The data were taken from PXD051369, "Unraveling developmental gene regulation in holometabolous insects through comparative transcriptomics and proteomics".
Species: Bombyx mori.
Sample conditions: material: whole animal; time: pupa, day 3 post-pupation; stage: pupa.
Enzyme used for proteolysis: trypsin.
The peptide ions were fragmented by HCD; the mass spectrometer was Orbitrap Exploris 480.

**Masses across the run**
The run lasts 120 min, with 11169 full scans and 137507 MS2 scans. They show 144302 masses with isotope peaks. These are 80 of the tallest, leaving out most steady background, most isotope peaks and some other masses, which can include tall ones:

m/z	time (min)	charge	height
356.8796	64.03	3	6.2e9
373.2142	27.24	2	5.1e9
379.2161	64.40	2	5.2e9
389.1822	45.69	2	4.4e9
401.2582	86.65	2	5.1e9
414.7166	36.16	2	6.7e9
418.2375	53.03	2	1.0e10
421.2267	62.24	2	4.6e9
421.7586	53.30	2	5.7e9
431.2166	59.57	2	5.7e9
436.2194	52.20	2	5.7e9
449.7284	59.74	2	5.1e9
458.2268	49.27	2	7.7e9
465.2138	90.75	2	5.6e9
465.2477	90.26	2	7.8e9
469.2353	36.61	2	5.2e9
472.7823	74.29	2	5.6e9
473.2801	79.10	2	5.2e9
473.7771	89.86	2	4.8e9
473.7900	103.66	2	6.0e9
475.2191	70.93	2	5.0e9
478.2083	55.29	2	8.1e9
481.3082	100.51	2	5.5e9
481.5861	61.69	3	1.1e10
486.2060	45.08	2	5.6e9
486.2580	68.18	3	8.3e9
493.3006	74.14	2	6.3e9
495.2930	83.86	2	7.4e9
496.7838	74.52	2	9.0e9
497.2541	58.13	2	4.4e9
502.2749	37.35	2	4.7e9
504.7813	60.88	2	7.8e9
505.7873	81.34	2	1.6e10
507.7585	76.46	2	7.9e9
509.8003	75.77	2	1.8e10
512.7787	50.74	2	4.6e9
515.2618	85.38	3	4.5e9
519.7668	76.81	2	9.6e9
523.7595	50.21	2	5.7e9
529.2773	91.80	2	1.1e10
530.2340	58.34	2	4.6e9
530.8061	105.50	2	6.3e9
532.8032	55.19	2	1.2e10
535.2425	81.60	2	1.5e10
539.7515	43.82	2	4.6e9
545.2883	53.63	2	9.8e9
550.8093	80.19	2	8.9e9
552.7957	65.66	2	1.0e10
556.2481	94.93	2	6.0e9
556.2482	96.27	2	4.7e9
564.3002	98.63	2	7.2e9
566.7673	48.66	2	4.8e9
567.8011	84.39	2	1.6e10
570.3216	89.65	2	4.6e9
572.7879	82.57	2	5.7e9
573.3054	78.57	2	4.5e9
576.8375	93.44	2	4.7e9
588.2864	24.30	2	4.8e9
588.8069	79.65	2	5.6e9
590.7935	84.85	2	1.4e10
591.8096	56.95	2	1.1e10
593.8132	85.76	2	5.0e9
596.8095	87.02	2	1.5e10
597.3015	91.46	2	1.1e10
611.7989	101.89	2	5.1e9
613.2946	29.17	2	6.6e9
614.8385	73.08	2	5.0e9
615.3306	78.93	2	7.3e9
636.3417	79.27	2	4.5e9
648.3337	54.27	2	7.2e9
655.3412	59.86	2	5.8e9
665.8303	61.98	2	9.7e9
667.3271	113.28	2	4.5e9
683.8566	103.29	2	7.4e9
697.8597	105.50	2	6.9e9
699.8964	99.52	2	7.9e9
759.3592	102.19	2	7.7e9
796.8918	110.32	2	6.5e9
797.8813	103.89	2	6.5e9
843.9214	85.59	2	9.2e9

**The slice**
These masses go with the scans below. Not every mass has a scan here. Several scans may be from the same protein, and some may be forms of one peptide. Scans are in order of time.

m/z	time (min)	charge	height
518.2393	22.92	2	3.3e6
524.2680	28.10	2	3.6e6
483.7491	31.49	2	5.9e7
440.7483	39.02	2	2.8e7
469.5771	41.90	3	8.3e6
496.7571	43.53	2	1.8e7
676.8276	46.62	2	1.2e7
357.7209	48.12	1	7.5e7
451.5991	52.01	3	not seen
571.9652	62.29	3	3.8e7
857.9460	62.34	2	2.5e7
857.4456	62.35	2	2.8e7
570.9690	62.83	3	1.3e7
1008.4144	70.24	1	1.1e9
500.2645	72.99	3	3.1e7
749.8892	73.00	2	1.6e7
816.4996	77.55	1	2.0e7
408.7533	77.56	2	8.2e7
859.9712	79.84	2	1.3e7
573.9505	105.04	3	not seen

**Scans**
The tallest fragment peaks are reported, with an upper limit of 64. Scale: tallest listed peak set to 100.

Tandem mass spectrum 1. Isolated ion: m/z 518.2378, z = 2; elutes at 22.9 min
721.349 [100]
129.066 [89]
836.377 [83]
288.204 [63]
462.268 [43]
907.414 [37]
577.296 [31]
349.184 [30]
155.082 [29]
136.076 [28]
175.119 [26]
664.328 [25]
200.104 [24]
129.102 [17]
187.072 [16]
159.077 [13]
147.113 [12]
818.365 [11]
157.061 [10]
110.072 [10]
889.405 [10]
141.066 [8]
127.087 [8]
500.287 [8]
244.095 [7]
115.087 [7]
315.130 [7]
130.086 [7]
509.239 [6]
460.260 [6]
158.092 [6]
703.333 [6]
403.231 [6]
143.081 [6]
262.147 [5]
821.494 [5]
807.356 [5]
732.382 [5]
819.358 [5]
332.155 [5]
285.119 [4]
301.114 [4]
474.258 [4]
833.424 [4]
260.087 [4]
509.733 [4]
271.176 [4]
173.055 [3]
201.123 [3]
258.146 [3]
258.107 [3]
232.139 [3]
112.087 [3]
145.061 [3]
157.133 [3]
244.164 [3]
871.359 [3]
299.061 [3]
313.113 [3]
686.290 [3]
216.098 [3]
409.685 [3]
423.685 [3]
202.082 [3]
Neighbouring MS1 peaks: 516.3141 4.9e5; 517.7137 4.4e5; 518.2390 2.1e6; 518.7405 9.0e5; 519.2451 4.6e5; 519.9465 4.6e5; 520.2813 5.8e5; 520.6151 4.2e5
Best match: GAADGSDISSR - 99%
Fragment ions: 112.087 -> immonium R-NH3; 115.087 -> AA-CO internal; 129.066 -> b2; 143.081 -> AA internal; 145.061 -> GS internal; 158.092 -> y1-NH3; 159.077 -> AD-CO internal; 173.055 -> DG internal; 175.119 -> y1; 187.072 -> AD internal; 200.104 -> b3; 201.123 -> IS internal; 244.095 -> ADG internal; 258.107 -> AAD internal; 260.087 -> DGS internal; 315.130 -> b4; 332.155 -> y3-NH3; 349.184 -> y3; 409.685 -> y8-H2O(2+); 462.268 -> y4; 509.239 -> p-H2O(2+); 577.296 -> y5; 664.328 -> y6; 703.333 -> y7-H2O; 721.349 -> y7; 818.365 -> y8-H2O; 836.377 -> y8; 889.405 -> y9-H2O; 907.414 -> y9

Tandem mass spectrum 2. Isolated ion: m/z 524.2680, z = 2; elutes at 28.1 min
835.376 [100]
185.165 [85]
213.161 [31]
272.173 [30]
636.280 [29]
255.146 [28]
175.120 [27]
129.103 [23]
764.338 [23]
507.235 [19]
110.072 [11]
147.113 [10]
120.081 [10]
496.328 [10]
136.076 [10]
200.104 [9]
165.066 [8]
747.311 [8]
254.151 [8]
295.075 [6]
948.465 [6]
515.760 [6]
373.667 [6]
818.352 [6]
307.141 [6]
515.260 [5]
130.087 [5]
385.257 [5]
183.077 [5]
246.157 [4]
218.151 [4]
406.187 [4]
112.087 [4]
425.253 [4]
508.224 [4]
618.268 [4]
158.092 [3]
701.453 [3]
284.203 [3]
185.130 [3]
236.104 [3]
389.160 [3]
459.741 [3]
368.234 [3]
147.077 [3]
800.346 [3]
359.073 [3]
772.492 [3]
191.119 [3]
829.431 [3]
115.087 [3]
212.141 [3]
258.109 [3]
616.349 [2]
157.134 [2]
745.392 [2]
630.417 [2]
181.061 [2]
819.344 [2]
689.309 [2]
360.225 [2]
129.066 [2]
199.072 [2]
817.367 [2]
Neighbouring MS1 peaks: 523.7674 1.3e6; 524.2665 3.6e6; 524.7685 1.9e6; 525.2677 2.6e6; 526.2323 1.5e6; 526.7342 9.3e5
Best match: VIAQETC[+57.0215]AR - 99%
Fragment ions: 112.087 -> immonium R-NH3; 157.134 -> IA-CO internal; 158.092 -> y1-NH3; 175.120 -> y1; 185.130 -> IA internal; 185.165 -> a2; 200.104 -> AQ internal; 213.161 -> b2; 246.157 -> y2; 258.109 -> QE internal; 373.667 -> y6-H2O(2+); 389.160 -> y3-NH3; 406.187 -> y3; 507.235 -> y4; 515.260 -> p-H2O(2+); 515.760 -> p-NH3(2+); 618.268 -> y5-H2O; 636.280 -> y5; 747.311 -> y6-NH3; 764.338 -> y6; 817.367 -> y7-H2O; 818.352 -> y7-NH3; 835.376 -> y7; 948.465 -> y8

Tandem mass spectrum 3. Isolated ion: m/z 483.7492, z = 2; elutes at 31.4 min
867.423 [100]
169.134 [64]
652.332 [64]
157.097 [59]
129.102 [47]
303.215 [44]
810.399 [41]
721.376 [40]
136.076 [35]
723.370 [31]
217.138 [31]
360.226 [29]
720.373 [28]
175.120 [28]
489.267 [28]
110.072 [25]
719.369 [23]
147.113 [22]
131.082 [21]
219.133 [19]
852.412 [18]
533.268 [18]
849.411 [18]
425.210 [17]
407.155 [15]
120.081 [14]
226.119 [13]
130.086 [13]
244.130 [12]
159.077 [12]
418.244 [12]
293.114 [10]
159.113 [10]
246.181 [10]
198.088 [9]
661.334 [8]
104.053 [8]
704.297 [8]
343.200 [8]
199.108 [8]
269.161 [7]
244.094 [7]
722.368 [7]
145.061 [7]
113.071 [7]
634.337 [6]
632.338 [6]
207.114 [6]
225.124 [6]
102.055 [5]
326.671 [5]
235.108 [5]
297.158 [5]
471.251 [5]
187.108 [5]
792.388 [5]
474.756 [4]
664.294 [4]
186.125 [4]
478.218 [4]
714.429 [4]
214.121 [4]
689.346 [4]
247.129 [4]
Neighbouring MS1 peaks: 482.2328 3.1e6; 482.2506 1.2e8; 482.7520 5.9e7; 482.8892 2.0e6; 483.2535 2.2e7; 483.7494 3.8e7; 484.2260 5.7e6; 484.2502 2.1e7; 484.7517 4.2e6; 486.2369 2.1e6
Best match: VGSAYENVK - 99%
Fragment ions: 102.055 -> immonium E; 129.102 -> a2; 130.086 -> y1-NH3; 131.082 -> SA-CO internal; 136.076 -> immonium Y; 145.061 -> GS internal; 147.113 -> y1; 157.097 -> b2; 159.077 -> SA internal; 186.125 -> NV-CO internal; 207.114 -> AY-CO internal; 214.121 -> NV internal; 226.119 -> b3-H2O; 235.108 -> AY internal; 244.094 -> EN internal; 244.130 -> b3; 246.181 -> y2; 293.114 -> YE internal; 297.158 -> b4-H2O; 326.671 -> y5(2+); 343.200 -> y3-NH3; 360.226 -> y3; 407.155 -> YEN internal; 425.210 -> y8-H2O(2+); 489.267 -> y4; 652.332 -> y5; 704.297 -> b7-NH3; 723.370 -> y6; 792.388 -> y7-H2O; 810.399 -> y7; 849.411 -> y8-H2O; 867.423 -> y8

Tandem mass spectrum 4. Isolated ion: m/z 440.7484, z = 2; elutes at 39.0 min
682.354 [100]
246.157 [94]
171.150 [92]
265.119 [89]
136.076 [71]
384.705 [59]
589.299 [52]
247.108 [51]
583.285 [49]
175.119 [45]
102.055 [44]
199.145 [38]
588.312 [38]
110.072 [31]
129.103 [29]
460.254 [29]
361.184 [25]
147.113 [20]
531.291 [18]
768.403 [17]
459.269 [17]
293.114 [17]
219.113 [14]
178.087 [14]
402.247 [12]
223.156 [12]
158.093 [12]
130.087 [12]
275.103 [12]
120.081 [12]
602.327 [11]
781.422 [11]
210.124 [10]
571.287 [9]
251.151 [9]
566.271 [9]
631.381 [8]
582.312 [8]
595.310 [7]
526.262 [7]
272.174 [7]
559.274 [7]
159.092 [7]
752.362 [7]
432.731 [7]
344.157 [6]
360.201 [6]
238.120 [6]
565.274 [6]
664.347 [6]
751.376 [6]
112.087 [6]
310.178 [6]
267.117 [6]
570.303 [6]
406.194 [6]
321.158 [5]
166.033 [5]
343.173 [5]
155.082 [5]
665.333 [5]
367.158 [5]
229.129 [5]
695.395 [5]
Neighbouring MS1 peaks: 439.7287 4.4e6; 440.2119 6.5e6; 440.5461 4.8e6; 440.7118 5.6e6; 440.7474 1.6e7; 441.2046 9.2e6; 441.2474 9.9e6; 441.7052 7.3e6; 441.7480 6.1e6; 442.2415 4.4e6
Best match: VVVGTSYR - 95%
Fragment ions: 112.087 -> immonium R-NH3; 136.076 -> immonium Y; 158.093 -> y1-NH3; 171.150 -> a2; 175.119 -> y1; 199.145 -> b2; 321.158 -> y2-NH3; 526.262 -> y4; 565.274 -> y5-H2O; 583.285 -> y5; 664.347 -> y6-H2O; 665.333 -> y6-NH3; 682.354 -> y6; 781.422 -> y7

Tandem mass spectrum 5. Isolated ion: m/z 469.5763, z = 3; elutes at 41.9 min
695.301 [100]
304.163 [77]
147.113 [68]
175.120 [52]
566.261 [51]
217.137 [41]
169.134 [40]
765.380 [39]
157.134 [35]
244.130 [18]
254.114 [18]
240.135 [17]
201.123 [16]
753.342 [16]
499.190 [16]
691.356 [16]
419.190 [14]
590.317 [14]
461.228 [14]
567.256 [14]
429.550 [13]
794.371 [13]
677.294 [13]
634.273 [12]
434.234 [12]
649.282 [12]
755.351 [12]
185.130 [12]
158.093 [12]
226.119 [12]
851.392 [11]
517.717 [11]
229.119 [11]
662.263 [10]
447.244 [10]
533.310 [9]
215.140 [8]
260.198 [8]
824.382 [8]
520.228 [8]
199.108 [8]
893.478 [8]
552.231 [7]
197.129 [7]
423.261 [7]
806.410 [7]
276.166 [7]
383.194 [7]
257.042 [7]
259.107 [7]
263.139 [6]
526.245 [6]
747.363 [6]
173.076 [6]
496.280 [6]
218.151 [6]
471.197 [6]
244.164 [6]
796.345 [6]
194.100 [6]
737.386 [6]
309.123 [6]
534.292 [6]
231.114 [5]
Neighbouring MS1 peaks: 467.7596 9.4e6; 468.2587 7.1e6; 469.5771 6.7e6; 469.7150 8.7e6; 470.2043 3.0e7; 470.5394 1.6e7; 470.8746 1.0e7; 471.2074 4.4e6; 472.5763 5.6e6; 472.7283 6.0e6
Best match: no peptide assigned
Some peaks fit a peptide that may have been co-isolated: SGVEFDER (2+), giving 175.120 -> y1; 244.130 -> b3; 304.163 -> y2; 419.190 -> y3; 566.261 -> y4; 695.301 -> y5; 794.371 -> y6; 851.392 -> y7

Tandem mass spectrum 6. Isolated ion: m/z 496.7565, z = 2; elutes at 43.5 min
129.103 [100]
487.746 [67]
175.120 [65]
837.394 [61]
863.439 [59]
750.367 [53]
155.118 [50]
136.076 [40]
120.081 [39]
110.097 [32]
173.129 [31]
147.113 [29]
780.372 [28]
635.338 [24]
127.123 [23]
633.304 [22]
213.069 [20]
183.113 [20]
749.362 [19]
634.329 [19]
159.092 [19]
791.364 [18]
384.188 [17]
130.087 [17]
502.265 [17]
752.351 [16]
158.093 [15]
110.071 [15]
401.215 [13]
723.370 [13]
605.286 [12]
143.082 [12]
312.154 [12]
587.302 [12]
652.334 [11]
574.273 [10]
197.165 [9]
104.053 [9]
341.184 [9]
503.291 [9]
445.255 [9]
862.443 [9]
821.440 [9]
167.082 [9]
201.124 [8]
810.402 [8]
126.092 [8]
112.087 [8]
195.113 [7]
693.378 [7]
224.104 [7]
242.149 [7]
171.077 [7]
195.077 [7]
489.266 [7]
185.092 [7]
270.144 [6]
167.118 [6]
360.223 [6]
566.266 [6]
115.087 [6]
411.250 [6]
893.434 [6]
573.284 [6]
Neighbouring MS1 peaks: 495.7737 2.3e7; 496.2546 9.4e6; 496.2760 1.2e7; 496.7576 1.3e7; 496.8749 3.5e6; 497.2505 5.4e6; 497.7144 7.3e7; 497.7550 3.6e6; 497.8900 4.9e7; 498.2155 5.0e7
Compared with scan 3, the neutral mass is about 26.01 Da heavier. Shared peaks include that scan's y1, y3, y4, y5, y6 and y7. Shifted by that mass: scan 3's b2 to 183.113, b3 to 270.144.
Best match: [+26.0157]-VGSAYENVK - 75%; alternatively other - 25%
Fragment ions: 126.092 -> b1; 129.103 -> y1-H2O; 130.087 -> y1-NH3; 136.076 -> immonium Y; 147.113 -> y1; 155.118 -> a2; 183.113 -> b2; 242.149 -> a3; 270.144 -> b3; 341.184 -> b4; 360.223 -> y3; 487.746 -> p-H2O(2+); 489.266 -> y4; 634.329 -> y5-H2O; 652.334 -> y5; 723.370 -> y6; 810.402 -> y7

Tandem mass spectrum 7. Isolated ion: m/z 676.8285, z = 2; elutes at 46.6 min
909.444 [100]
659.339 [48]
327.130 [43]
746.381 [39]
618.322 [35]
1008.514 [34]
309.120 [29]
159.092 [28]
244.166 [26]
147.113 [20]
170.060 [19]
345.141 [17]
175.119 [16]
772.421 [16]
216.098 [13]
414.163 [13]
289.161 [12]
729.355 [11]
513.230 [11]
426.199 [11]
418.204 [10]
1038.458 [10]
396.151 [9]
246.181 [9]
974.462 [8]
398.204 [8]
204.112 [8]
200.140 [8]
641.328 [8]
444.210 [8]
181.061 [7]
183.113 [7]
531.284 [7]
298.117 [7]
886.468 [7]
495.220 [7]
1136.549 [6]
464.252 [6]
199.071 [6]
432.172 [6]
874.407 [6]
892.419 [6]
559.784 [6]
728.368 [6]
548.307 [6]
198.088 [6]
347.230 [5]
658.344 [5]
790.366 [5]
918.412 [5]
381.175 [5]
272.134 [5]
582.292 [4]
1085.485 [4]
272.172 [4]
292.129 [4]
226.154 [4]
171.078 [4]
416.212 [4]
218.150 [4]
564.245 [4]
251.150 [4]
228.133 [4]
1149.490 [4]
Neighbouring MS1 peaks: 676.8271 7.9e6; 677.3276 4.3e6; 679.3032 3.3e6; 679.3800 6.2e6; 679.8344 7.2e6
Best match: ESQVYQSIENR - 99%
Fragment ions: 175.119 -> y1; 198.088 -> SQ-H2O internal; 199.071 -> b2-H2O; 200.140 -> QV-CO internal; 216.098 -> SQ internal; 228.133 -> QV internal; 272.134 -> y2-NH3; 289.161 -> y2; 292.129 -> YQ internal; 327.130 -> b3-H2O; 345.141 -> b3; 416.212 -> a4; 418.204 -> y3; 426.199 -> b4-H2O; 444.210 -> b4; 531.284 -> y4; 559.784 -> y9-H2O(2+); 618.322 -> y5; 728.368 -> y6-H2O; 729.355 -> y6-NH3; 746.381 -> y6; 892.419 -> y7-NH3; 909.444 -> y7; 1008.514 -> y8

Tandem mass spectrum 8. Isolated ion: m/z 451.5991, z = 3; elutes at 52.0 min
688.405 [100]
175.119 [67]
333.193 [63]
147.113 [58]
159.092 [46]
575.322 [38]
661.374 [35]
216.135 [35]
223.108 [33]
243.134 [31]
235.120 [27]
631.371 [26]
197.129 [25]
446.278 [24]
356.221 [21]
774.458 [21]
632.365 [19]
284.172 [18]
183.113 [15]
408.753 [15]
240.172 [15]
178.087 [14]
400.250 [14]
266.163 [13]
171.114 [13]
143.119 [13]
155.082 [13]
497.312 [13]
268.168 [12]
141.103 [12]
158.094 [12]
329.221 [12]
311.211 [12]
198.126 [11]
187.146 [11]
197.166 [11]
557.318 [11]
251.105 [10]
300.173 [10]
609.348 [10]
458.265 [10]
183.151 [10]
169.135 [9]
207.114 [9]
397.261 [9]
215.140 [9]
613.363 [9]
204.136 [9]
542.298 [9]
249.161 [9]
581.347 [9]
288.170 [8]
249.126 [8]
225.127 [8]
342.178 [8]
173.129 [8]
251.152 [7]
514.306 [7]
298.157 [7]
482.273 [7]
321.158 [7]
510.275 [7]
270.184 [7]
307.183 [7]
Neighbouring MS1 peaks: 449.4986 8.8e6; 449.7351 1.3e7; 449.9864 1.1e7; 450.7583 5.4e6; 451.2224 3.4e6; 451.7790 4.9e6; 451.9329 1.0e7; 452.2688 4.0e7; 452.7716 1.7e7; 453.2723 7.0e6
Best match: not identified

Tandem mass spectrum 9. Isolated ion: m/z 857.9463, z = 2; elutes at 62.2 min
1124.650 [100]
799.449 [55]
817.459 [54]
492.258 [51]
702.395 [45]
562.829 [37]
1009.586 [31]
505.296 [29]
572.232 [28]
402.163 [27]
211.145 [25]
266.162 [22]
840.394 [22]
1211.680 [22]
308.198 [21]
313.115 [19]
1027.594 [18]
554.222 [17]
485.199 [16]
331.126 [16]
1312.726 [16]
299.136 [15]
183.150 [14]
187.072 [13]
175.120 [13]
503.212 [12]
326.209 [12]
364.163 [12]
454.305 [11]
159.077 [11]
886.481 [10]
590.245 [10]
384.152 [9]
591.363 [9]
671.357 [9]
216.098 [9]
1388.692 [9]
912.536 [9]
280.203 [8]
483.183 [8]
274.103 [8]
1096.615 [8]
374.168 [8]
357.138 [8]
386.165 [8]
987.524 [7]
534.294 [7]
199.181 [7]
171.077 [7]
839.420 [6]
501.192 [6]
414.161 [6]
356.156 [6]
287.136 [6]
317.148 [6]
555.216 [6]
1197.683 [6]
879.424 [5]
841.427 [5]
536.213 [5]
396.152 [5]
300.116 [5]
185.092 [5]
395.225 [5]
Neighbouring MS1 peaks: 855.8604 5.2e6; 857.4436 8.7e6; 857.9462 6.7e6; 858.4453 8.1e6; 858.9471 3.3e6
Best match: DASGATSPPIPEHKPLP selected as M+1 - 99%
Fragment ions: 159.077 -> a2; 185.092 -> SP internal; 187.072 -> b2; 211.145 -> y2-H2O; 216.098 -> ASG internal; 266.162 -> HK internal; 274.103 -> b3; 287.136 -> ASGA internal; 308.198 -> y3-H2O; 313.115 -> b4-H2O; 317.148 -> SGAT internal; 326.209 -> y3; 331.126 -> b4; 364.163 -> PEH internal; 374.168 -> a5; 384.152 -> b5-H2O; 402.163 -> b5; 454.305 -> y4; 485.199 -> b6-H2O; 492.258 -> PEHK internal; 503.212 -> b6; 505.296 -> y9-H2O(2+); 534.294 -> PPIPE internal; 562.829 -> y10(2+); 572.232 -> b7-H2O; 590.245 -> b7; 591.363 -> y5; 671.357 -> PPIPEH internal; 702.395 -> y6-H2O; 799.449 -> y7-H2O; 817.459 -> y7; 879.424 -> b10-H2O; 912.536 -> y8-H2O; 1009.586 -> y9-H2O; 1027.594 -> y9; 1124.650 -> y10; 1211.680 -> y11; 1312.726 -> y12; 1388.692 -> b14

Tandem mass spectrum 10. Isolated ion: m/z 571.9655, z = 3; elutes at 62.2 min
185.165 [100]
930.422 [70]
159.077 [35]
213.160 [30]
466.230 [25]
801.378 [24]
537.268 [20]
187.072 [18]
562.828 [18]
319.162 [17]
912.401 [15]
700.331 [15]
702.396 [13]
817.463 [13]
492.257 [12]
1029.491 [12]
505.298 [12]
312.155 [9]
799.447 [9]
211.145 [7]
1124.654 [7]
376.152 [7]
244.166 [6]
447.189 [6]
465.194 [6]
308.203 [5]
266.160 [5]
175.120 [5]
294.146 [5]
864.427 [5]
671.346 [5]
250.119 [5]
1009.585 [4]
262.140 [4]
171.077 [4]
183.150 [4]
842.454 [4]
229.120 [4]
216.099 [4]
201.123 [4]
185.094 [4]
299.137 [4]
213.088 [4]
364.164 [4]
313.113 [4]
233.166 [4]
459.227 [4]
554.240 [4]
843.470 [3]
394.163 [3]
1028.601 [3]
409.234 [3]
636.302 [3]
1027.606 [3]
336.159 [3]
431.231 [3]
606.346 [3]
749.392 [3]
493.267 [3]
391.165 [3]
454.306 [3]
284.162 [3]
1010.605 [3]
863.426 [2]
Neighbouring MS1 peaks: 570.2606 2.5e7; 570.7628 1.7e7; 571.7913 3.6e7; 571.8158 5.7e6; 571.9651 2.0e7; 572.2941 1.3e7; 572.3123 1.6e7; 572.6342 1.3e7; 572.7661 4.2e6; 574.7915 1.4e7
Best match: DASGATSPPIPEHKPLP - 90%
Fragment ions: 159.077 -> a2; 187.072 -> b2; 211.145 -> y2-H2O; 216.099 -> ASG internal; 313.113 -> b4-H2O; 364.164 -> PEH internal; 409.234 -> y7(2+); 454.306 -> y4; 492.257 -> PEHK internal; 505.298 -> y9-H2O(2+); 562.828 -> y10(2+); 606.346 -> y11(2+); 702.396 -> y6-H2O; 799.447 -> y7-H2O; 817.463 -> y7; 1009.585 -> y9-H2O; 1027.606 -> y9; 1028.601 -> y9+i; 1124.654 -> y10
Further peaks fit a co-eluting peptide: LVETYAFGDK (2+), giving 213.160 -> b2; 262.140 -> y2; 319.162 -> y3; 466.230 -> y4; 537.268 -> y5; 700.331 -> y6; 801.378 -> y7; 930.422 -> y8; 1029.491 -> y9

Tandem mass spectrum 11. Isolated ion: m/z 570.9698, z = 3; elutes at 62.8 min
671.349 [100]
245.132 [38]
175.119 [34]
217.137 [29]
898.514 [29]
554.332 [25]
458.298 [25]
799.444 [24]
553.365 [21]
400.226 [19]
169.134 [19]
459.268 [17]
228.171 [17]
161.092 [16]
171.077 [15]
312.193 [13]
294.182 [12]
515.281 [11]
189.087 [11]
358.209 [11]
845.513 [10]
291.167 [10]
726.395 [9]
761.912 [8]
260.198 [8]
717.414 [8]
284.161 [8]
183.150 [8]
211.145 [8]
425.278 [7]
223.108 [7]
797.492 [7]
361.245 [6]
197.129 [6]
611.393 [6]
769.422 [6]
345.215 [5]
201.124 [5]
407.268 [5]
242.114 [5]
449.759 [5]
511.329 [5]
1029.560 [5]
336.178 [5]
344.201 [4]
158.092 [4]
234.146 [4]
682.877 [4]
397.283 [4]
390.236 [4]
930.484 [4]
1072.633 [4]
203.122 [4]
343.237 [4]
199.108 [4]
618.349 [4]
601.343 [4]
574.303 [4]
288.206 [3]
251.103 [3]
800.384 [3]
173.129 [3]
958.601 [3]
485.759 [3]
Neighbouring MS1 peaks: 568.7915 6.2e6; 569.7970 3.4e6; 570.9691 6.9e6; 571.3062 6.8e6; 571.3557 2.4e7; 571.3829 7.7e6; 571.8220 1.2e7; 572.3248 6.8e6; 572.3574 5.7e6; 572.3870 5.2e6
Best match: STASYENIKVEVVGSK - 99%
Fragment ions: 161.092 -> a2; 171.077 -> b2-H2O; 189.087 -> b2; 234.146 -> y2; 242.114 -> b3-H2O; 291.167 -> y3; 390.236 -> y4; 601.343 -> y11(2+); 618.349 -> y6; 682.877 -> y12(2+); 717.414 -> y7; 726.395 -> y13(2+); 761.912 -> y14(2+); 845.513 -> y8; 958.601 -> y9; 1072.633 -> y10

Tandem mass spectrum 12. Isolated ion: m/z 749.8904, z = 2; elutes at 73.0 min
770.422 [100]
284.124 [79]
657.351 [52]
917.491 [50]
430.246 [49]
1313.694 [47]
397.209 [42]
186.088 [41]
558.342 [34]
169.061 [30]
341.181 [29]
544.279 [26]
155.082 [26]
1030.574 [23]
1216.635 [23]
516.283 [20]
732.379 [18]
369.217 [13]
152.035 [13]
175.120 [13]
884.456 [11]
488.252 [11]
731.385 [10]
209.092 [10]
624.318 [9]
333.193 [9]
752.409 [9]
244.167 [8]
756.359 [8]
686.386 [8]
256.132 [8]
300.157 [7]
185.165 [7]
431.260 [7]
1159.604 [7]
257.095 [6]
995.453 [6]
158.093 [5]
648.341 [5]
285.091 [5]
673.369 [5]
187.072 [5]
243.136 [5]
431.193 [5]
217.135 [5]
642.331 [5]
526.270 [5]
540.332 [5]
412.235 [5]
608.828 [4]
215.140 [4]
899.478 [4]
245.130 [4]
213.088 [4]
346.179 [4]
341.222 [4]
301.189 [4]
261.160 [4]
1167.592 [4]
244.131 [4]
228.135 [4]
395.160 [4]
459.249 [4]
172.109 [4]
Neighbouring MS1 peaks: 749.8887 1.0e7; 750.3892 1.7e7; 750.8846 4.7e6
Best match: GQPGELFPDKPWK - 99%
Fragment ions: 155.082 -> PG internal; 158.093 -> a2; 169.061 -> b2-NH3; 186.088 -> b2; 187.072 -> GE internal; 213.088 -> PD internal; 215.140 -> EL-CO internal; 217.135 -> FP-CO internal; 243.136 -> EL internal; 244.131 -> DK internal; 245.130 -> FP internal; 261.160 -> LF internal; 284.124 -> PGE internal; 300.157 -> GEL internal; 333.193 -> y2; 341.181 -> PDK internal; 397.209 -> PGEL internal; 412.235 -> y3-H2O; 430.246 -> y3; 459.249 -> y7(2+); 488.252 -> FPDK internal; 526.270 -> b10-H2O(2+); 540.332 -> y4-H2O; 544.279 -> PGELF internal; 558.342 -> y4; 608.828 -> y10(2+); 624.318 -> PDKPW internal; 648.341 -> y11-H2O(2+); 657.351 -> y11(2+); 673.369 -> y5; 752.409 -> y6-H2O; 770.422 -> y6; 899.478 -> y7-H2O; 917.491 -> y7; 1030.574 -> y8; 1216.635 -> y10; 1313.694 -> y11

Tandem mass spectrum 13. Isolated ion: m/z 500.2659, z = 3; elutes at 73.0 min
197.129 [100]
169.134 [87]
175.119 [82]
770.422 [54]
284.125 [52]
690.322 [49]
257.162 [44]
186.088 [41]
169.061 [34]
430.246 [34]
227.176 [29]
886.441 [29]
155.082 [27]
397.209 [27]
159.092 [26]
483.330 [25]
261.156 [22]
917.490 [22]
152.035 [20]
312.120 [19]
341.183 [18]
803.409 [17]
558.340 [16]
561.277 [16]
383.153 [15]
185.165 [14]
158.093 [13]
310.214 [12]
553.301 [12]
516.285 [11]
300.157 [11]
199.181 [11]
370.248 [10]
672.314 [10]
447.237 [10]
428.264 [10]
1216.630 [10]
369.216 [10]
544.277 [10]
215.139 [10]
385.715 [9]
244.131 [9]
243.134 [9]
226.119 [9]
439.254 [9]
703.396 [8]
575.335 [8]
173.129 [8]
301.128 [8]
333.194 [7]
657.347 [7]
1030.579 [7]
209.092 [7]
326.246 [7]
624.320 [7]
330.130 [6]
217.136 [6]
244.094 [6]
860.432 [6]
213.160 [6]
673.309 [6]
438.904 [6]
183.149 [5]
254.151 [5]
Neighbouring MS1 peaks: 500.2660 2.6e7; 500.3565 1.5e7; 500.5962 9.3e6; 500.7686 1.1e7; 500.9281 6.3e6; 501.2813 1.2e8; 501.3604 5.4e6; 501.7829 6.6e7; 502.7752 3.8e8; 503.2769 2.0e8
The same neutral mass as scan 12, in a different charge state and at about the same time. Recurring here: that scan's y2, y3, y4, y6, y7, y8, y10 and y11(2+).
Best match: GQPGELFPDKPWK - 90%
Fragment ions: 158.093 -> a2; 159.092 -> immonium W; 169.061 -> b2-NH3; 186.088 -> b2; 284.125 -> PGE internal; 300.157 -> GEL internal; 333.194 -> y2; 341.183 -> PDK internal; 385.715 -> y6(2+); 397.209 -> PGEL internal; 430.246 -> y3; 544.277 -> PGELF internal; 558.340 -> y4; 624.320 -> PDKPW internal; 657.347 -> y11(2+); 770.422 -> y6; 917.490 -> y7; 1030.579 -> y8; 1216.630 -> y10

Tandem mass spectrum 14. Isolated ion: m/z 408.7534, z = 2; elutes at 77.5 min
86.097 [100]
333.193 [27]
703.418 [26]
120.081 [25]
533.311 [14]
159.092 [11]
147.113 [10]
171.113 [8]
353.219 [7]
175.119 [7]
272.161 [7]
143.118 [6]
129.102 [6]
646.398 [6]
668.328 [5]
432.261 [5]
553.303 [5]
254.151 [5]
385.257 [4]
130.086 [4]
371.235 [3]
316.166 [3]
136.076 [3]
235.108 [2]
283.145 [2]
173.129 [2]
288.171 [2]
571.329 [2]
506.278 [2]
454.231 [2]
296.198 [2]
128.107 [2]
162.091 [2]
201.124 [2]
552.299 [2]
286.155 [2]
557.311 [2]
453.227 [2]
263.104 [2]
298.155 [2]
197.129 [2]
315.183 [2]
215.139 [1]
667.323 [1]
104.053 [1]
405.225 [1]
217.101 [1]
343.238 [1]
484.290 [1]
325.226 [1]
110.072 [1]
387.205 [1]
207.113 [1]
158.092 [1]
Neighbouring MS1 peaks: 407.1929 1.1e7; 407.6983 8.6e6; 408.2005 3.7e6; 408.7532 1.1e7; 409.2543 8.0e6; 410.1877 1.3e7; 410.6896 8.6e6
Best match: LGITVWK - 99%
Fragment ions: 86.097 -> immonium L/I; 129.102 -> y1-H2O; 130.086 -> y1-NH3; 143.118 -> a2; 147.113 -> y1; 159.092 -> immonium W; 171.113 -> b2; 173.129 -> TV-CO internal; 197.129 -> IT-H2O internal; 201.124 -> TV internal; 215.139 -> IT internal; 254.151 -> GIT-H2O internal; 272.161 -> GIT internal; 286.155 -> VW internal; 315.183 -> y2-H2O; 316.166 -> y2-NH3; 333.193 -> y2; 387.205 -> TVW internal; 432.261 -> y3; 533.311 -> y4; 646.398 -> y5; 703.418 -> y6

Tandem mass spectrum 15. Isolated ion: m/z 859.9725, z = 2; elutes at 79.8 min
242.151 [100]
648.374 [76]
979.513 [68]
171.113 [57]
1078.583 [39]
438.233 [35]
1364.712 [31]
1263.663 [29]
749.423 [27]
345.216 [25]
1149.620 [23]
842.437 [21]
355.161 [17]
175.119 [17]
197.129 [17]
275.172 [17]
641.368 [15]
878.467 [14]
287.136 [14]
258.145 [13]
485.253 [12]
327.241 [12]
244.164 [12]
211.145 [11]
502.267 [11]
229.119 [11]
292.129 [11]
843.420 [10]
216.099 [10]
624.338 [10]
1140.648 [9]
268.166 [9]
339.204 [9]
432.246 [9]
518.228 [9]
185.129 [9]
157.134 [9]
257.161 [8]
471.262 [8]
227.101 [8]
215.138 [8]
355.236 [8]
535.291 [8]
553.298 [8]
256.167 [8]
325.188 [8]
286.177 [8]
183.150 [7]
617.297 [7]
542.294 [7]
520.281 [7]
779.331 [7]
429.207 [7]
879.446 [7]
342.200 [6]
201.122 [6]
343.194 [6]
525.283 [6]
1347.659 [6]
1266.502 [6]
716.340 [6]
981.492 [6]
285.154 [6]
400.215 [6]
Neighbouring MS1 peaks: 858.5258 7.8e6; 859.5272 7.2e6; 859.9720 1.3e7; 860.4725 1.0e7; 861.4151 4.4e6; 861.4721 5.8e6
Best match: VAALTNAVTETPIYQK - 99%
Fragment ions: 157.134 -> AL-CO internal; 171.113 -> b2; 183.150 -> PI-CO internal; 185.129 -> AL internal; 201.122 -> VT internal; 211.145 -> PI internal; 216.099 -> TN internal; 242.151 -> b3; 256.167 -> AAL internal; 257.161 -> y2-H2O; 258.145 -> y2-NH3; 268.166 -> ALT-H2O internal; 275.172 -> y2; 286.177 -> ALT internal; 287.136 -> TNA internal; 292.129 -> YQ internal; 327.241 -> a4; 355.236 -> b4; 438.233 -> y3; 502.267 -> PIYQ internal; 553.298 -> b6-NH3; 624.338 -> b7-NH3; 641.368 -> b7; 648.374 -> y5; 749.423 -> y6; 878.467 -> y7; 979.513 -> y8; 1078.583 -> y9; 1149.620 -> y10; 1263.663 -> y11; 1364.712 -> y12

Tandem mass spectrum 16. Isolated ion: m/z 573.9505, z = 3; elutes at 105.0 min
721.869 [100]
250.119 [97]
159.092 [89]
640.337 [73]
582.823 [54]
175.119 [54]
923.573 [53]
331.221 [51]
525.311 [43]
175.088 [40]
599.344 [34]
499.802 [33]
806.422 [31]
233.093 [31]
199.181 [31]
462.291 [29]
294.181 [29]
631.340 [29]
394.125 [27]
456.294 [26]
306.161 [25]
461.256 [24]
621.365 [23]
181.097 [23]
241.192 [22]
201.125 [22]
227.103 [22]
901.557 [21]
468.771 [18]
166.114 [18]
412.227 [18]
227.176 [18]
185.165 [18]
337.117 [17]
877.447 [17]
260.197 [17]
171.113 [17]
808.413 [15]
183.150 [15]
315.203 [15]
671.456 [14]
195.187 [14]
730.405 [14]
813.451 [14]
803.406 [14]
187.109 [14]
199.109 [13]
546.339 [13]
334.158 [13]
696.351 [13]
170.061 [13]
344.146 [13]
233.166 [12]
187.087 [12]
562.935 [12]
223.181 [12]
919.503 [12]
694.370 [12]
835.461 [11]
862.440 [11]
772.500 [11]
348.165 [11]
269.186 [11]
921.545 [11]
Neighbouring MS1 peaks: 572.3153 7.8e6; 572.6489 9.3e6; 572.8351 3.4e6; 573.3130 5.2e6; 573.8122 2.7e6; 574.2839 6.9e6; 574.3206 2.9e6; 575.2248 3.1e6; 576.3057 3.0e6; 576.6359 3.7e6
Best match: NYYDDLITYLDRR - 99%
Fragment ions: 166.114 -> y2(2+); 175.119 -> y1; 250.119 -> a2; 331.221 -> y2; 344.146 -> DDL internal; 394.125 -> YDD internal; 412.227 -> y6(2+); 468.771 -> y7(2+); 525.311 -> y8(2+); 582.823 -> y9(2+); 631.340 -> y10-H2O(2+); 640.337 -> y10(2+); 721.869 -> y11(2+); 803.406 -> y12(2+); 806.422 -> y6-NH3; 919.503 -> y7-NH3

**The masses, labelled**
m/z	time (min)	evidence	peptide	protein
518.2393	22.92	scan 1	GAADGSDISSR	Single domain-containing protein (A0A8R2AME3)
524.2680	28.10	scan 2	VIAQETC[+57.0215]AR	Peptidase S1 domain-containing protein (A0A8R2C4W2)
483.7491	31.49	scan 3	VGSAYENVK	Tumor protein D54 (A0A8R2AJI9)
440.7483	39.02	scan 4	VVVGTSYR	Peptidase S1 domain-containing protein (A0A8R2C4W2)
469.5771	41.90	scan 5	unknown	-
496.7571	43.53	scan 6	[+26.0157]-VGSAYENVK (uncertain)	Tumor protein D54 (A0A8R2AJI9), if the peptide is right
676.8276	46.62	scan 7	ESQVYQSIENR	Tumor protein D54 (A0A8R2AJI9)
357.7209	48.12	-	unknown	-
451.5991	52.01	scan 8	unknown	-
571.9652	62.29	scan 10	DASGATSPPIPEHKPLP	Tumor protein D54 (A0A8R2AJI9)
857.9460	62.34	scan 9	DASGATSPPIPEHKPLP selected as M+1	Tumor protein D54 (A0A8R2AJI9)
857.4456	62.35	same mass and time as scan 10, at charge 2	DASGATSPPIPEHKPLP	Tumor protein D54 (A0A8R2AJI9)
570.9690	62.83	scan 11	STASYENIKVEVVGSK	Probable enoyl-CoA hydratase, mitochondrial (A0A8R2QYV5)
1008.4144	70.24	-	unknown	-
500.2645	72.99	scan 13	GQPGELFPDKPWK	Single domain-containing protein (A0A8R2AME3)
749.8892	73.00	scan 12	GQPGELFPDKPWK	Single domain-containing protein (A0A8R2AME3)
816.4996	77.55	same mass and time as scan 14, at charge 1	LGITVWK	Tumor protein D54 (A0A8R2AJI9)
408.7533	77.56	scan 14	LGITVWK	Tumor protein D54 (A0A8R2AJI9)
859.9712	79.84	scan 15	VAALTNAVTETPIYQK	Tumor protein D54 (A0A8R2AJI9)
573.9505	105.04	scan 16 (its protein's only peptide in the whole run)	NYYDDLITYLDRR	Flightin (A0A8R2GAZ5) (rests on one peptide)

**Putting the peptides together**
- Scans 1, 12 and 13: 2 peptides of Single domain-containing protein (A0A8R2AME3). These scans cover residues 123-135 and 173-183 of its 255 residues.
- Scans 2 and 4: 2 peptides of Peptidase S1 domain-containing protein (A0A8R2C4W2). These scans cover residues 92-99 and 184-192 of its 267 residues.
- Scans 3, 7, 9, 10, 14 and 15: 5 peptides of Tumor protein D54 (A0A8R2AJI9). These scans cover residues 195-201, 216-242, 285-293 and 312-328 of its 328 residues. Scan 6 may belong here too.